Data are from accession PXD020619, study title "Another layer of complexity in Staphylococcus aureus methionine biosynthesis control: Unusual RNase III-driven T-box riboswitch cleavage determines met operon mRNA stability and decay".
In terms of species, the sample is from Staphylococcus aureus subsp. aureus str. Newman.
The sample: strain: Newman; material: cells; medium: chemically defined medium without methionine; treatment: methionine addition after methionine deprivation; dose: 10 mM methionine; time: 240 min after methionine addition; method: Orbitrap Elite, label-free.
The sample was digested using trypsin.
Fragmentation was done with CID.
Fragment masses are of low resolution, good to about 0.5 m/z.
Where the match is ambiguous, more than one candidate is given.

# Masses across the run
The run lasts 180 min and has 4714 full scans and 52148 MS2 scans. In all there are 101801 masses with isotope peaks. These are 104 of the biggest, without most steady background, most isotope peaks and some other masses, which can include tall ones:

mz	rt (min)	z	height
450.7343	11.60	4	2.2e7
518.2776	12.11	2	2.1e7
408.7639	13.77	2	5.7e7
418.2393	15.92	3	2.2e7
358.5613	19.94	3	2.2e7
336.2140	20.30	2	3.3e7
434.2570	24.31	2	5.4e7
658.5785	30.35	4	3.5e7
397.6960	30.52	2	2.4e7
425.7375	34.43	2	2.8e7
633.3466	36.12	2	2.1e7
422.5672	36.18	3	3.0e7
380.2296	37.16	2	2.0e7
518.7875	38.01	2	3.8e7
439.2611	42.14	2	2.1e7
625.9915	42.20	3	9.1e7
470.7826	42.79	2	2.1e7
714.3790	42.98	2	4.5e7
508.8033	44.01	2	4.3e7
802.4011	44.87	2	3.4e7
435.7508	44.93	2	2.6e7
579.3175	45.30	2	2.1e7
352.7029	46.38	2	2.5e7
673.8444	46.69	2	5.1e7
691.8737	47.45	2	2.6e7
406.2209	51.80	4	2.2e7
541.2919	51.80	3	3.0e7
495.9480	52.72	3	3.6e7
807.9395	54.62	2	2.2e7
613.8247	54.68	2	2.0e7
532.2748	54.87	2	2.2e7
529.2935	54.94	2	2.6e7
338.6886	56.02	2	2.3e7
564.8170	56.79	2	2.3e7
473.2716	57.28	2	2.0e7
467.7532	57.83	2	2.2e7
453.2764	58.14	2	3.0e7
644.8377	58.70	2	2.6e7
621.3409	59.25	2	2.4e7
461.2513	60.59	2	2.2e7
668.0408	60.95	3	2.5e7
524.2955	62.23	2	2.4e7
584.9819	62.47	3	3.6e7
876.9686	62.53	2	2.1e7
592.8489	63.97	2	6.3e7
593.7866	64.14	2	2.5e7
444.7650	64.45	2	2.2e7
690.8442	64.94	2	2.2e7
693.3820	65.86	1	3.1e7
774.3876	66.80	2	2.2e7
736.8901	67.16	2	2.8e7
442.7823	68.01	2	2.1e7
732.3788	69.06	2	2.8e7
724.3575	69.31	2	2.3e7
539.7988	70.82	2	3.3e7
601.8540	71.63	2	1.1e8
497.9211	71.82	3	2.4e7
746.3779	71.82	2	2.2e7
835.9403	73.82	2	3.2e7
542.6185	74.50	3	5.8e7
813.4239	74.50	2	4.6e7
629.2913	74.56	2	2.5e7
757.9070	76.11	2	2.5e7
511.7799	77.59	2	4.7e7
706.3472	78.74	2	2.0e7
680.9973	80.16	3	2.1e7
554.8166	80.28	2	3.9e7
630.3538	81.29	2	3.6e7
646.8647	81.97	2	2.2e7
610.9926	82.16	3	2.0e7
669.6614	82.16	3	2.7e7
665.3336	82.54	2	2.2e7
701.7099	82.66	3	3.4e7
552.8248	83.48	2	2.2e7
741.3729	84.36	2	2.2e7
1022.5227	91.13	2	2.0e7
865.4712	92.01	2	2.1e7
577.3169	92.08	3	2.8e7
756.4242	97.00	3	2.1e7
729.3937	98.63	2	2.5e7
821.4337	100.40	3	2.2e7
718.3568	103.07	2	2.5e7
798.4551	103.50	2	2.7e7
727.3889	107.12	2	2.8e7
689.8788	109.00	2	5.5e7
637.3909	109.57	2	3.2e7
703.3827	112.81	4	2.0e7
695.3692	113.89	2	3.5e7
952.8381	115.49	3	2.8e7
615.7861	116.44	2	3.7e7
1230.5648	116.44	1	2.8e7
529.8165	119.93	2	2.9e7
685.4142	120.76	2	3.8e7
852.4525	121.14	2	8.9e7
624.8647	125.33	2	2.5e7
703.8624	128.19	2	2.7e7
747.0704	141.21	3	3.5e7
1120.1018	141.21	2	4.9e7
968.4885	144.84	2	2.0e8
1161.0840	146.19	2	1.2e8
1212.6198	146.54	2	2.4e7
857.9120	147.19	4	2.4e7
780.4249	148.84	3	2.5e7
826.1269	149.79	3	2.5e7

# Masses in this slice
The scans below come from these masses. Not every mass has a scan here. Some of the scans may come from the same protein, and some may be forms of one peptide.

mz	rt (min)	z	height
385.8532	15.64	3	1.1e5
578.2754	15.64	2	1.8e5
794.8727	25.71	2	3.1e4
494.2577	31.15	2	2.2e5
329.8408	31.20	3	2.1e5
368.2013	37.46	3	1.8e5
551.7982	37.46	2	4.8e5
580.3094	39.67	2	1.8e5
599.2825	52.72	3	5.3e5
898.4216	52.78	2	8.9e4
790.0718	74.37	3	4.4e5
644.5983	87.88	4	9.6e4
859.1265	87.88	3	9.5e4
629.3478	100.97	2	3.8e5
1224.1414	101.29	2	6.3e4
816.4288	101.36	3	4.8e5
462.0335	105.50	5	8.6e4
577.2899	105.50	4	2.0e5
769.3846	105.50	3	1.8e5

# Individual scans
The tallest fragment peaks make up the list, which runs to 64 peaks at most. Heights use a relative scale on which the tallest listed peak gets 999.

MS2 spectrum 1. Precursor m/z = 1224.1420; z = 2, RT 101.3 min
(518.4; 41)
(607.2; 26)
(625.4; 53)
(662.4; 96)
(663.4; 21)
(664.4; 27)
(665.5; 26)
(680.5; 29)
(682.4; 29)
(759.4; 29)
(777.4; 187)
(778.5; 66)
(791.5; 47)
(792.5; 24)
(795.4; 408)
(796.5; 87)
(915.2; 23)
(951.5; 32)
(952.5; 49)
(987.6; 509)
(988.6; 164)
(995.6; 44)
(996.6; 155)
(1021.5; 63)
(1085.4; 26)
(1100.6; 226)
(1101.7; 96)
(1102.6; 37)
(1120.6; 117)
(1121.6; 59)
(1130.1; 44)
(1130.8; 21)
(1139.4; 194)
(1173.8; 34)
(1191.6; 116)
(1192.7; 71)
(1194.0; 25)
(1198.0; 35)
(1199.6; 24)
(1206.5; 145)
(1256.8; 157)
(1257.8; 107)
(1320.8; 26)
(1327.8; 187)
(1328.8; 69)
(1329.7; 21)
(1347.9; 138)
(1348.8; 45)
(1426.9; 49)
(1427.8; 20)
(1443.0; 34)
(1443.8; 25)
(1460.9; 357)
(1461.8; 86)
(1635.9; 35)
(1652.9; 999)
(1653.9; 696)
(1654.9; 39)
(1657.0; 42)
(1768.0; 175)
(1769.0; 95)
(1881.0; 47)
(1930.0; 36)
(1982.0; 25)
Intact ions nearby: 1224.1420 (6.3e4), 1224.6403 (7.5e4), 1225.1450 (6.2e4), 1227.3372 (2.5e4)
Top hit: IGHTGTLDPEVAGVLPVC[+57.0215]IGNATR
Conf.: 0.99
From: tRNA pseudouridine synthase B (truB, A6QGH0)
Fragment annotation:
  518.4 y5
  662.4 b7-H2O
  664.4 y13++
  680.5 b7
  777.4 b8-H2O
  791.5 y7
  792.5 y7 M+1
  795.4 b8
  796.5 b8 M+1
  987.6 y9
  988.6 y9 M+1
  1021.5 b10
  1100.6 y10
  1101.7 y10 M+1
  1120.6 b11
  1121.6 b11 M+1
  1130.1 y22-H2O++
  1139.4 y22++
  1173.8 b12-H2O
  1191.6 b12
  1192.7 b12 M+1
  1199.6 y11
  1256.8 y12
  1257.8 y12 M+1
  1327.8 y13
  1328.8 y13 M+1
  1347.9 b14
  1348.8 b14 M+1
  1426.9 y14
  1427.8 y14 M+1
  1443.0 b15-H2O
  1460.9 b15
  1461.8 b15 M+1
  1635.9 y16-NH3
  1652.9 y16
  1653.9 y16 M+1
  1657.0 b17
  1768.0 y17
  1769.0 y17 M+1
  1881.0 y18
  1930.0 b19
  1982.0 y19

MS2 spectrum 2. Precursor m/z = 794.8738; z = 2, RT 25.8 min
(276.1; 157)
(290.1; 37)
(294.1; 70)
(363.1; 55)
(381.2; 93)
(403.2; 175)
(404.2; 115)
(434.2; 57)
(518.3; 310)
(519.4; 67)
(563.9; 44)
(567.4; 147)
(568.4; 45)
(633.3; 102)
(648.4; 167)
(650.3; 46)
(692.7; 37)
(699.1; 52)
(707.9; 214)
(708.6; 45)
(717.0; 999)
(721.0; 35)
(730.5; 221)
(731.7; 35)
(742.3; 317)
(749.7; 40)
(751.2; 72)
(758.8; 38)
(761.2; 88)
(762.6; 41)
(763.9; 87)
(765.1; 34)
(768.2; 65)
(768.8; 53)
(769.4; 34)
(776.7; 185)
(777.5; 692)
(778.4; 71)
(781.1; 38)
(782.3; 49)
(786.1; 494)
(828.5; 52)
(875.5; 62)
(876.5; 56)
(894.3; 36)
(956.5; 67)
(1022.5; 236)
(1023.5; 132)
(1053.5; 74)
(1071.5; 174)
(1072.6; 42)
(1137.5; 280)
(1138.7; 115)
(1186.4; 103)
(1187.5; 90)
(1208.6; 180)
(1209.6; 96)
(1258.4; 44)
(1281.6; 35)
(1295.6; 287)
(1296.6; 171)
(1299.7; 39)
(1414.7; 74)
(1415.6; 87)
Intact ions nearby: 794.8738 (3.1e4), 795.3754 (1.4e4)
Top hit: GVHSADFNKDDIDR
Conf.: 0.99
From: tRNA pseudouridine synthase B (truB, A6QGH0)
Fragment annotation:
  276.1 b3-H2O
  290.1 y2
  294.1 b3
  363.1 b4-H2O
  381.2 b4
  403.2 y3
  434.2 b5-H2O
  518.3 y4
  519.4 y4 M+1
  567.4 b6
  568.4 b6 M+1
  633.3 y5
  648.4 y11++
  707.9 b13++ or y12-H2O++
  717.0 y12++
  786.1 precursor-H2O++
  828.5 b8
  875.5 y7
  956.5 b9
  1022.5 y8
  1023.5 y8 M+1
  1053.5 b10-H2O
  1071.5 b10
  1072.6 b10 M+1
  1137.5 y9
  1138.7 y9 M+1
  1186.4 b11
  1187.5 b11 M+1
  1208.6 y10
  1209.6 y10 M+1
  1281.6 b12-H2O
  1295.6 y11
  1296.6 y11 M+1
  1299.7 b12
  1415.6 y12-NH3

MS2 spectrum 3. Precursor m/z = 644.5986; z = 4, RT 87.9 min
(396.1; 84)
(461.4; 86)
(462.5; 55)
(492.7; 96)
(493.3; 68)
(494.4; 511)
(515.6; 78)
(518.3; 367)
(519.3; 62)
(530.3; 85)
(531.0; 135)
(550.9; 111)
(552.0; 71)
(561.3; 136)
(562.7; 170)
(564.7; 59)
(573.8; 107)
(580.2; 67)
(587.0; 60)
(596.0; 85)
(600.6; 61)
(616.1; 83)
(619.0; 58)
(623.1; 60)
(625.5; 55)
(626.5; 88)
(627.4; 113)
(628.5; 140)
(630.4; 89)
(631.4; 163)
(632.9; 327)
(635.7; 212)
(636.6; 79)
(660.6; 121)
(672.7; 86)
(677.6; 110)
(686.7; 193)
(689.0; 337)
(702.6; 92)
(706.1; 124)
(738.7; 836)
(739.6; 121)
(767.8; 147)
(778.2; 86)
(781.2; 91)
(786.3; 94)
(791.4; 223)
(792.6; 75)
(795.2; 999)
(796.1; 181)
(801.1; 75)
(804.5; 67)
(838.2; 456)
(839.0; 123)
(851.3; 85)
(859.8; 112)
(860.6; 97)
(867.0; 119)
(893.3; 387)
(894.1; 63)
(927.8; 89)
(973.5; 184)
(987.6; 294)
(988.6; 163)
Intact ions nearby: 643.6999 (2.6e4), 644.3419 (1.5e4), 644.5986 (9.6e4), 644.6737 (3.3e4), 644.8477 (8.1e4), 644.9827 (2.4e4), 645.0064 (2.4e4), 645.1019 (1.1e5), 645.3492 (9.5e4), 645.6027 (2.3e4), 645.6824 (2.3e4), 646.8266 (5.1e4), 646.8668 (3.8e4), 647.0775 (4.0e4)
Relative to scan 1, the neutral mass is about 128.10 Da heavier. The peaks in common include that scan's y5, y7 and y9.
Top hit: KIGHTGTLDPEVAGVLPVC[+57.0215]IGNATR
Conf.: 0.99
From: tRNA pseudouridine synthase B (truB, A6QGH0)
Fragment annotation:
  461.4 y4
  494.4 y9++
  518.3 y5
  600.6 y11++
  631.4 y6
  660.6 b13++
  689.0 b14++
  738.7 b15++
  791.4 y7
  792.6 y7 M+1
  795.2 b16++
  893.3 b18++
  973.5 b19++
  987.6 y9
  988.6 y9 M+1

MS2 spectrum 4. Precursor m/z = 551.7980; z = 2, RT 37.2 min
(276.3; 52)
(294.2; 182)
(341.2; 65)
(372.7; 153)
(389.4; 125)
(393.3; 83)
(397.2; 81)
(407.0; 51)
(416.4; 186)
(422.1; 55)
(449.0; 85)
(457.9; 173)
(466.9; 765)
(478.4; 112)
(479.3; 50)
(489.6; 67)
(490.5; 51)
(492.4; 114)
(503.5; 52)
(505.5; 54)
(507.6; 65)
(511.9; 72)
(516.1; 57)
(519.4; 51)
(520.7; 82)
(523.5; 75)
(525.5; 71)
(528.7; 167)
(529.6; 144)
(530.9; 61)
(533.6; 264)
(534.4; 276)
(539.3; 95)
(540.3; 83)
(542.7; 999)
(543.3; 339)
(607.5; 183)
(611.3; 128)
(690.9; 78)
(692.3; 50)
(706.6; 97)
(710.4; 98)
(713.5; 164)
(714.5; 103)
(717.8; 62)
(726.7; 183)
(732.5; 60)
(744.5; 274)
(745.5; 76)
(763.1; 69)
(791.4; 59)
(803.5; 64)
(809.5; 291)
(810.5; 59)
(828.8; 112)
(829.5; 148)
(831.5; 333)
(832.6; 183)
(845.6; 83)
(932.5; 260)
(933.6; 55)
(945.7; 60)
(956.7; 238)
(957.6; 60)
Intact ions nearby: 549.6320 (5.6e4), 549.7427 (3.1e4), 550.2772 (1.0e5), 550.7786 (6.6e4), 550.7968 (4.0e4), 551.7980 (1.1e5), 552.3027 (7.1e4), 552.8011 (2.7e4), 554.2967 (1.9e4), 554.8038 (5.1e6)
Top hit: GLTSHDVVFK
Conf.: 0.99
From: tRNA pseudouridine synthase B (truB, A6QGH0)
Fragment annotation:
  276.3 y2-H2O
  294.2 y2
  341.2 b4-H2O
  372.7 y6++
  393.3 y3
  416.4 y7++
  466.9 y8++
  478.4 b5-H2O
  492.4 y4
  523.5 y9++
  542.7 precursor-H2O++
  607.5 y5
  611.3 b6
  710.4 b7
  744.5 y6
  745.5 y6 M+1
  791.4 b8-H2O
  809.5 b8
  810.5 b8 M+1
  831.5 y7
  832.6 y7 M+1
  932.5 y8
  933.6 y8 M+1
  956.7 b9
  957.6 b9 M+1

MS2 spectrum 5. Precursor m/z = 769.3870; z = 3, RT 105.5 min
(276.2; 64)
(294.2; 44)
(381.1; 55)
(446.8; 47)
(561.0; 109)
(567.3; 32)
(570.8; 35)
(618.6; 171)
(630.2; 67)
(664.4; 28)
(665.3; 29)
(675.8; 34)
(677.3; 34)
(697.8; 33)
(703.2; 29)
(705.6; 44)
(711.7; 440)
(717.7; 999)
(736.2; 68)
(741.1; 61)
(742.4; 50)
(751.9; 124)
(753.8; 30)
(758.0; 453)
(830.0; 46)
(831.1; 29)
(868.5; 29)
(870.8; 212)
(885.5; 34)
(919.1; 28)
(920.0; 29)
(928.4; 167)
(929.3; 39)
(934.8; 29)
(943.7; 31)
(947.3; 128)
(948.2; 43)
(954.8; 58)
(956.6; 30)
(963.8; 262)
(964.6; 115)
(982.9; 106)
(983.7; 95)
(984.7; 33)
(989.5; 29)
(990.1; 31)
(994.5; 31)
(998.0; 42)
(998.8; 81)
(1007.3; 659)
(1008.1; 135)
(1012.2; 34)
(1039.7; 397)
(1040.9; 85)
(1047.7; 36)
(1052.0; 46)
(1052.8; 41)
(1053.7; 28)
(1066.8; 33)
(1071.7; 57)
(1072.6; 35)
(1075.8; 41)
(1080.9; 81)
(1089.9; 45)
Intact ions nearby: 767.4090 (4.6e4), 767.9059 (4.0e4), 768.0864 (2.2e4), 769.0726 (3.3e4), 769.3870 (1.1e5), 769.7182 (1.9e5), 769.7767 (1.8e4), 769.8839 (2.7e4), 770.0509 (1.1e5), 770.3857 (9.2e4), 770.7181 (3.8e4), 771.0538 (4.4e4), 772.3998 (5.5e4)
Top hit: GVHSADFNKDDIDRLLESFK
Conf.: 0.99
From: tRNA pseudouridine synthase B (truB, A6QGH0)
Fragment annotation:
  561.0 y9++
  567.3 b6
  618.6 y10++
  675.8 y11++
  717.7 y18+++
  736.2 y6
  870.8 y14++
  928.4 y15++ or a9
  963.8 b17++ or y16++
  989.5 y8-H2O
  1007.3 y8
  1080.9 b19++

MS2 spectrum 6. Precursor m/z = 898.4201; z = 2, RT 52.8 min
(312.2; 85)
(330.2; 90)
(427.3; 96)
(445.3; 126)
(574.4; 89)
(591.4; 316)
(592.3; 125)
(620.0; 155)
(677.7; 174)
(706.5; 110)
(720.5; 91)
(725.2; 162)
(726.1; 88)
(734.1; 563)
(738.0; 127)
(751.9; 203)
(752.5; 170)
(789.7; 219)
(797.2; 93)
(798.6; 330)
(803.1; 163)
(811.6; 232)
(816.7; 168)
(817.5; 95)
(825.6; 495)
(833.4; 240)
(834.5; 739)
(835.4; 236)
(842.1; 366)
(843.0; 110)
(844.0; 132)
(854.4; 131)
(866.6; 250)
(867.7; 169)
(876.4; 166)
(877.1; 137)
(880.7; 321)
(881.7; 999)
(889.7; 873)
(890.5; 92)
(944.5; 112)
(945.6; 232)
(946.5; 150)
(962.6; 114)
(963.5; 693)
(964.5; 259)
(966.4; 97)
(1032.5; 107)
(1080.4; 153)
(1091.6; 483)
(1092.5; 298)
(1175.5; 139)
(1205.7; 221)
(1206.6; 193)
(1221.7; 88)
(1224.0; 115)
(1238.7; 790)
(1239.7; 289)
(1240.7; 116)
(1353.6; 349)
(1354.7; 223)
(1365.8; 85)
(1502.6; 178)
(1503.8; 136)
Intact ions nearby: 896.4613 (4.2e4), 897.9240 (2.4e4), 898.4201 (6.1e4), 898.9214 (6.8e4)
Top hit: ISELDFKENEC[+57.0215]HFK
Conf.: 0.99
From: tRNA pseudouridine synthase B (truB, A6QGH0)
Fragment annotation:
  312.2 b3-H2O
  330.2 b3
  574.4 y4-NH3
  591.4 y4
  592.3 y4 M+1
  620.0 y9++
  720.5 y5
  734.1 y11++
  751.9 b12++
  798.6 y12++
  825.6 b13++
  834.5 y6
  835.4 y6 M+1
  842.1 y13++
  889.7 precursor-H2O++
  944.5 b8-H2O
  962.6 b8
  963.5 y7
  964.5 y7 M+1
  1091.6 y8
  1092.5 y8 M+1
  1205.7 b10
  1206.6 b10 M+1
  1238.7 y9
  1239.7 y9 M+1
  1353.6 y10
  1354.7 y10 M+1
  1365.8 b11
  1502.6 b12
  1503.8 b12 M+1

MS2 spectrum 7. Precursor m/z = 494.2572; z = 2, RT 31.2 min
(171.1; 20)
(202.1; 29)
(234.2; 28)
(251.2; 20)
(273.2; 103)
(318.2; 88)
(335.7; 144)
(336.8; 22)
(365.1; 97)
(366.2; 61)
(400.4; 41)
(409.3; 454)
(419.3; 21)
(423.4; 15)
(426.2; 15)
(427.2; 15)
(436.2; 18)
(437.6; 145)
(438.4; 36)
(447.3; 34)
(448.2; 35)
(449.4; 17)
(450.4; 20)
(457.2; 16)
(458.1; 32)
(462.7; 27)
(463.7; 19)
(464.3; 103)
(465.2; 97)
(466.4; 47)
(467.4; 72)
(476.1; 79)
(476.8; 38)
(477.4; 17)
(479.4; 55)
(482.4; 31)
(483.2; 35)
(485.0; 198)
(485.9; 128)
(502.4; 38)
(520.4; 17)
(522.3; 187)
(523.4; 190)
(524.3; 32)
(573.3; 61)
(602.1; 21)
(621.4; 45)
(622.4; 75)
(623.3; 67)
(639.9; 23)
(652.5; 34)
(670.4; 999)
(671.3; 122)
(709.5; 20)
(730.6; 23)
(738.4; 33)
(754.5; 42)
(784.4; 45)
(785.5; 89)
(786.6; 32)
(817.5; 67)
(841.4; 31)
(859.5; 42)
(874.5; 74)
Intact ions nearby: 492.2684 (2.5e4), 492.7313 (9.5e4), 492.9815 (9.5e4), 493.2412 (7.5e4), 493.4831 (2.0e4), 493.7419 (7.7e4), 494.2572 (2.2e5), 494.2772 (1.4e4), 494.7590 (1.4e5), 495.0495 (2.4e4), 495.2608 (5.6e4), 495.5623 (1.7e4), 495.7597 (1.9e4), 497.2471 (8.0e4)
Top hit: LGFPAHMSK
Conf.: 0.99
From: tRNA pseudouridine synthase B (truB, A6QGH0)
Fragment annotation:
  171.1 b2
  234.2 y2
  318.2 b3
  335.7 y6++
  365.1 y3
  409.3 y7++
  437.6 y8++
  502.4 y4
  573.3 y5
  670.4 y6
  671.3 y6 M+1
  754.5 b7
  817.5 y7
  841.4 b8
  874.5 y8

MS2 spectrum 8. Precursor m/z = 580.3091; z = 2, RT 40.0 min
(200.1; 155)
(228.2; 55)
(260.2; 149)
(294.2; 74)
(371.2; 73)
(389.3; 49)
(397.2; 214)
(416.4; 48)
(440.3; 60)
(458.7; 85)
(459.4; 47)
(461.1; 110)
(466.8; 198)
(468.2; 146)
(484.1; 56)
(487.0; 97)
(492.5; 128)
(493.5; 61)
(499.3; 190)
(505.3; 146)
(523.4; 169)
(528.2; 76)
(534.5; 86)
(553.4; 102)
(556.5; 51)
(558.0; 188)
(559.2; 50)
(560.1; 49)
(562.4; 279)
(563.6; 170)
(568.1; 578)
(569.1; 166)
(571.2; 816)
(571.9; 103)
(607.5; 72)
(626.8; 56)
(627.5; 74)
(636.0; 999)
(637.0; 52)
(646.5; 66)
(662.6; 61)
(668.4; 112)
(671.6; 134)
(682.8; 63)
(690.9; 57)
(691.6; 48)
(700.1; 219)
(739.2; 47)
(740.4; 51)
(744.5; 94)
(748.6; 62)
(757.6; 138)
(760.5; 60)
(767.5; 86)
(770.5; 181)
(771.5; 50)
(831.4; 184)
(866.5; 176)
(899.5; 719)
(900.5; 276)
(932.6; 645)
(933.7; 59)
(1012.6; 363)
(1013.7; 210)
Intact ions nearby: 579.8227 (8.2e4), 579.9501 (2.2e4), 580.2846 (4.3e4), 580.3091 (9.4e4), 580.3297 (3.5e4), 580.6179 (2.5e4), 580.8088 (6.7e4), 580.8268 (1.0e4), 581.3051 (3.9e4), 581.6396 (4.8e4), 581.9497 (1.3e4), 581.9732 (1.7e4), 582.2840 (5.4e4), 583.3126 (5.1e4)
Against scan 4, the neutral mass is about 57.02 Da heavier. The peaks in common include scan 4's y2, y4, y5, y6, y7, y8, y8++ and y9++. Shifted by that mass: scan 4's b6 to 668.4, b7 to 767.5, b8 to 866.5.
Top hit: [+57.0215]-GLTSHDVVFK
Conf.: 0.70
From: tRNA pseudouridine synthase B (truB, A6QGH0), if the peptide is right
Fragment annotation:
  200.1 a2
  228.2 b2
  294.2 y2
  466.8 y8++
  492.5 y4
  523.4 y9++
  553.4 b5
  571.2 precursor-H2O++
  607.5 y5
  668.4 b6
  744.5 y6
  767.5 b7
  831.4 y7
  866.5 b8
  932.6 y8
  933.7 y8 M+1

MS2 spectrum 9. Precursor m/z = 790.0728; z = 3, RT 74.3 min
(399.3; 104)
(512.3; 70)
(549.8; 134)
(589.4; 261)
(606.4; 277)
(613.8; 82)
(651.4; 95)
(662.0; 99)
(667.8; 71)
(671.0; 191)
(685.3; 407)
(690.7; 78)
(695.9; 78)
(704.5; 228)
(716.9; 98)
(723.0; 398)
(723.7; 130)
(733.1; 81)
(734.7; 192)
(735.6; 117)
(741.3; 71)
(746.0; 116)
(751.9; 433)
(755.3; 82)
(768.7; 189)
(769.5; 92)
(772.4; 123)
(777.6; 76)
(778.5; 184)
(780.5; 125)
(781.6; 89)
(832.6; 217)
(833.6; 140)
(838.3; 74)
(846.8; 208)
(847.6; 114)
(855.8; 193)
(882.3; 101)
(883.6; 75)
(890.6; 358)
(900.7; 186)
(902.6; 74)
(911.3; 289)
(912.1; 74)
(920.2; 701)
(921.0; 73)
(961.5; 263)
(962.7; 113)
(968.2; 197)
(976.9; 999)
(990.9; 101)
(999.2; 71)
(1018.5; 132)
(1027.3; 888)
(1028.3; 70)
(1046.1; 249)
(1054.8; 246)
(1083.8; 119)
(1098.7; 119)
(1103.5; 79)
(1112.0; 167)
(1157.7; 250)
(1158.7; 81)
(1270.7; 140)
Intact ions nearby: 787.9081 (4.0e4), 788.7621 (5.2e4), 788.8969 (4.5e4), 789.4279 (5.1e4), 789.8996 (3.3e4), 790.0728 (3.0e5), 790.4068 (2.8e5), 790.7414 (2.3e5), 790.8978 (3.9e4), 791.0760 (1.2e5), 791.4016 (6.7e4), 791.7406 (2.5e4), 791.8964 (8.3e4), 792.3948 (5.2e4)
Top hit: DSLTLEQIKELHEQDSLQNK
Conf.: 0.99
From: tRNA pseudouridine synthase B (truB, A6QGH0)
Fragment annotation:
  399.3 b4-H2O
  512.3 b5-H2O
  589.4 y5
  606.4 y10++
  671.0 y11++
  685.3 y17+++
  704.5 y6
  723.0 y18+++
  751.9 y19+++
  832.6 y7
  833.6 y7 M+1
  855.8 y14++
  883.6 b8-NH3
  890.6 b15++
  900.7 b8
  920.2 y15++
  961.5 y8
  962.7 y8 M+1
  976.9 y16++
  990.9 b17++
  1027.3 y17++
  1054.8 b18++
  1083.8 y18++
  1098.7 y9
  1157.7 b10
  1158.7 b10 M+1
  1270.7 b11

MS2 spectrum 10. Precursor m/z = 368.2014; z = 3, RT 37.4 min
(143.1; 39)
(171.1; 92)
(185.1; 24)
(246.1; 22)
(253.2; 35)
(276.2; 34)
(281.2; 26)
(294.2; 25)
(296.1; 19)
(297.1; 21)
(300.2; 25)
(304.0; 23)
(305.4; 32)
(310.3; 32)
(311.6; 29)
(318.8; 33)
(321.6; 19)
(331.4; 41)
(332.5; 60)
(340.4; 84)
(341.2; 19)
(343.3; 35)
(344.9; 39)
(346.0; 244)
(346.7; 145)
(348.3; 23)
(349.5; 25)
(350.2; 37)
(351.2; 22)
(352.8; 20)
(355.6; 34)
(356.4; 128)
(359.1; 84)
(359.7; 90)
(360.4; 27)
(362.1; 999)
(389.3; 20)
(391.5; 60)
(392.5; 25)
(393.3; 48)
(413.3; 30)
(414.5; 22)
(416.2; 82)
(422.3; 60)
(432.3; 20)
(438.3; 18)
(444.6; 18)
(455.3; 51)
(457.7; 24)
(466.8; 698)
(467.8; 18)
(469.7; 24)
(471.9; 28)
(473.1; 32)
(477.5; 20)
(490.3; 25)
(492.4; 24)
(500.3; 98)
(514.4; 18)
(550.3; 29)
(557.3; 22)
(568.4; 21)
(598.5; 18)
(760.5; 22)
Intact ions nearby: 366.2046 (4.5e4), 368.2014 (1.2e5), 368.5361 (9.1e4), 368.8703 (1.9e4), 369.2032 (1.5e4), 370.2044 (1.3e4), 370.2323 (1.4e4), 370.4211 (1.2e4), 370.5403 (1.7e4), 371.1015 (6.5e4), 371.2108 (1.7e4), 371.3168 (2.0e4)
The same neutral mass as scan 4, at another charge and at about the same time. The peaks in common include scan 4's y2, y3, y4, y7++ and y8++.
Top hit: GLTSHDVVFK
Conf.: 0.99
From: tRNA pseudouridine synthase B (truB, A6QGH0)
Fragment annotation:
  143.1 a2
  171.1 b2
  294.2 y2
  346.7 b7-H2O++
  359.1 b4
  362.1 precursor-H2O+++
  393.3 y3
  416.2 y7++
  466.8 y8++
  492.4 y4

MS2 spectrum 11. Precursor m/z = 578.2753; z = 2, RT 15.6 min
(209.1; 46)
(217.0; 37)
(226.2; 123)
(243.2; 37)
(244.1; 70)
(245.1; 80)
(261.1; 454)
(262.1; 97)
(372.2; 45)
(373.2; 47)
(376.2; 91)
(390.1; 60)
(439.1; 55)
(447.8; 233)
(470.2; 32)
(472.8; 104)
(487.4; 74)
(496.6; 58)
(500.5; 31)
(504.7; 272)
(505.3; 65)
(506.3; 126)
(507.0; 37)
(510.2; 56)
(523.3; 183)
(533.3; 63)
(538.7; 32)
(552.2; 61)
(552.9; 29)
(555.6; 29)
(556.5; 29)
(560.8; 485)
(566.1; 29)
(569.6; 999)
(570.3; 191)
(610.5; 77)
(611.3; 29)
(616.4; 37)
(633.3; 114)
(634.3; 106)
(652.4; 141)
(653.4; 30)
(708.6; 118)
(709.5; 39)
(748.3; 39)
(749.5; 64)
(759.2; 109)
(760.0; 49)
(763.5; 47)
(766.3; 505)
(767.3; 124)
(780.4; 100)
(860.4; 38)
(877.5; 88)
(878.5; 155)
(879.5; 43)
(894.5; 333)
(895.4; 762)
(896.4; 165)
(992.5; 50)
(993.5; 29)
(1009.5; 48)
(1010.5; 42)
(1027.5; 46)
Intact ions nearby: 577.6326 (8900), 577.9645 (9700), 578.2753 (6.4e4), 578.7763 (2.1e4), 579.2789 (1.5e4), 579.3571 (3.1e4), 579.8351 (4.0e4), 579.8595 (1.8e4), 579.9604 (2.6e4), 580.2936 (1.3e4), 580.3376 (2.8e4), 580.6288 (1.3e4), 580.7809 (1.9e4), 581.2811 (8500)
Top hit: FNKNEFDNK
Conf.: 0.99
From: tRNA pseudouridine synthase B (truB, A6QGH0)
Fragment annotation:
  243.2 y2-H2O
  245.1 b2-NH3
  261.1 y2
  372.2 b3-H2O
  373.2 b3-NH3
  376.2 y3
  390.1 b3
  447.8 y7++
  523.3 y4
  569.6 precursor-H2O++
  616.4 b5-NH3
  633.3 b5
  652.4 y5
  653.4 y5 M+1
  748.3 y6-H2O
  766.3 y6
  767.3 y6 M+1
  780.4 b6
  877.5 b7-H2O or y7-NH3
  894.5 y7
  895.4 b7
  896.4 b7 M+1
  992.5 b8-NH3
  993.5 b8-NH3 M+1
  1009.5 b8

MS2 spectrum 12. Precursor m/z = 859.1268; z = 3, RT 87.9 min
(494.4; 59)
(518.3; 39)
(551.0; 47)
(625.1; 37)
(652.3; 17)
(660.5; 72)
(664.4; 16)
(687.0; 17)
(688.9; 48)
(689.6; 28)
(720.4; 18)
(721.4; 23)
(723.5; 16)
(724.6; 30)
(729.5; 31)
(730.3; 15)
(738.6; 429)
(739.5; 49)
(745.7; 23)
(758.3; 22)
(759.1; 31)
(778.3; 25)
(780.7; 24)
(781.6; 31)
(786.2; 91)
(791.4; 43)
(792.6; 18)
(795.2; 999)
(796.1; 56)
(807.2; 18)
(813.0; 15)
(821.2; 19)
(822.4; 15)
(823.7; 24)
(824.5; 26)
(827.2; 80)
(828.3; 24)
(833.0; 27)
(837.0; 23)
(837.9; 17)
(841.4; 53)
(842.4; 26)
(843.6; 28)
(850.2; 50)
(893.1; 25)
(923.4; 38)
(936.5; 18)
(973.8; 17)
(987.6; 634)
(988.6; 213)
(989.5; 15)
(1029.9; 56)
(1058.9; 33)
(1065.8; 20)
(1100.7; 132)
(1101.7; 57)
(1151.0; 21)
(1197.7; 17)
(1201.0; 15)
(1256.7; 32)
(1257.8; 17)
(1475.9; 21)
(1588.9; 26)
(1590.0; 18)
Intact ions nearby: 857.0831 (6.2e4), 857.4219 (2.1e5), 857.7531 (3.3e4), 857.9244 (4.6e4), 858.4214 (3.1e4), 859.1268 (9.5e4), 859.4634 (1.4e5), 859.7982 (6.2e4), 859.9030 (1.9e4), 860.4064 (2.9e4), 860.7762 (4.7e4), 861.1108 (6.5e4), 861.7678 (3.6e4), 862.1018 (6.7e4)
Same neutral mass as scan 3, at another charge and at about the same time. The peaks in common include that scan's b14++, b15++, b16++, b18++, y5, y7, y9 and y9++.
Top hit: KIGHTGTLDPEVAGVLPVC[+57.0215]IGNATR
Conf.: 0.99
From: tRNA pseudouridine synthase B (truB, A6QGH0)
Fragment annotation:
  494.4 y9++
  518.3 y5
  551.0 y10++
  625.1 b12++
  660.5 b13++
  688.9 b14++
  729.5 b15-H2O++
  738.6 b15++
  786.2 b16-H2O++
  791.4 y7
  792.6 y7 M+1
  795.2 b16++
  827.2 y16++
  843.6 b17++
  893.1 b18++
  923.4 b9
  987.6 y9
  988.6 y9 M+1
  1100.7 y10
  1101.7 y10 M+1
  1256.7 y12
  1257.8 y12 M+1
  1475.9 b15
  1588.9 b16
  1590.0 b16 M+1

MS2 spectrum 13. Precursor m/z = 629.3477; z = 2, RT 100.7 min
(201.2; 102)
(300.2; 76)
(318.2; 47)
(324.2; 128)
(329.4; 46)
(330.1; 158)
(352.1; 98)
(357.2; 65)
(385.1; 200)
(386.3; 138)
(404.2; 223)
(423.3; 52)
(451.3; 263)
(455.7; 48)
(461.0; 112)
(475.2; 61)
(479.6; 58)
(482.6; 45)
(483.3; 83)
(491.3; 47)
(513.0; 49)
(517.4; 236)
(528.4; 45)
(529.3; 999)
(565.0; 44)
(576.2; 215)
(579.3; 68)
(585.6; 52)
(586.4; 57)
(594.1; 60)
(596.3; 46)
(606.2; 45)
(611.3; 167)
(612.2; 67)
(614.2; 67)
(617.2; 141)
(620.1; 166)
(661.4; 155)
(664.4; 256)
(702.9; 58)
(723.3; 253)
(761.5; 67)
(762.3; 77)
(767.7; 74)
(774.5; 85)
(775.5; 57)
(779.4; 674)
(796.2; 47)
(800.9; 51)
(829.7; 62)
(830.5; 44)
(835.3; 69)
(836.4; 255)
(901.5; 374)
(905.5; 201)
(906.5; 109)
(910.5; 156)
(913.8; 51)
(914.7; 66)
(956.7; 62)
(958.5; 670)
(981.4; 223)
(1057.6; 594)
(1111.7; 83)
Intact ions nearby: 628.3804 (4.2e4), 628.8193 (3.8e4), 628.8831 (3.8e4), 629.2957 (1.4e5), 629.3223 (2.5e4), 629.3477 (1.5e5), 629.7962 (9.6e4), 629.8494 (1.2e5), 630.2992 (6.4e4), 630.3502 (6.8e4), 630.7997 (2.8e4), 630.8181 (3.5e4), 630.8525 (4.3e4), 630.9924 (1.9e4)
Top hit: SIVGPFAYYIK
Conf.: 0.99
From: Diacylglycerol kinase (dagK, A6QIC6)
Fragment annotation:
  201.2 b2
  300.2 b3
  357.2 b4
  423.3 y3
  451.3 y7++
  529.3 y9++
  586.4 y4
  835.3 b8
  901.5 y7
  958.5 y8
  1057.6 y9
  1111.7 b10

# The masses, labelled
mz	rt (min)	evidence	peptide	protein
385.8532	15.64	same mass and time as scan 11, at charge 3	FNKNEFDNK	truB
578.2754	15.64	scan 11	FNKNEFDNK	truB
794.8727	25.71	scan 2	GVHSADFNKDDIDR	truB
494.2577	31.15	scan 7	LGFPAHMSK	truB
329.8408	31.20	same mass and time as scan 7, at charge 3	LGFPAHMSK	truB
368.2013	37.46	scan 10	GLTSHDVVFK	truB
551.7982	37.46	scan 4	GLTSHDVVFK	truB
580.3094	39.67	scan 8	[+57.0215]-GLTSHDVVFK (uncertain)	truB, if the peptide is right
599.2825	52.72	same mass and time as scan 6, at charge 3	ISELDFKENEC[+57.0215]HFK	truB
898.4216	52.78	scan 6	ISELDFKENEC[+57.0215]HFK	truB
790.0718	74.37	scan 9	DSLTLEQIKELHEQDSLQNK	truB
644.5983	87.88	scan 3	KIGHTGTLDPEVAGVLPVC[+57.0215]IGNATR	truB
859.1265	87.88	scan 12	KIGHTGTLDPEVAGVLPVC[+57.0215]IGNATR	truB
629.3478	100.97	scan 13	SIVGPFAYYIK	dagK
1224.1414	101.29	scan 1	IGHTGTLDPEVAGVLPVC[+57.0215]IGNATR	truB
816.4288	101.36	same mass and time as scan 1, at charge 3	IGHTGTLDPEVAGVLPVC[+57.0215]IGNATR	truB
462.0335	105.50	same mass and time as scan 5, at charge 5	GVHSADFNKDDIDRLLESFK	truB
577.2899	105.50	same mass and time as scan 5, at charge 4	GVHSADFNKDDIDRLLESFK	truB
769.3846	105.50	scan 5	GVHSADFNKDDIDRLLESFK	truB

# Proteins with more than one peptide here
- Scans 1, 2, 3, 4, 5, 6, 7, 9, 10, 11 and 12: 9 peptides of tRNA pseudouridine synthase B (truB, A6QGH0). These scans cover residues 13-22, 31-55, 91-110, 155-168, 190-198, 211-230 and 261-269 of its 305 residues. Scan 8 may belong here too.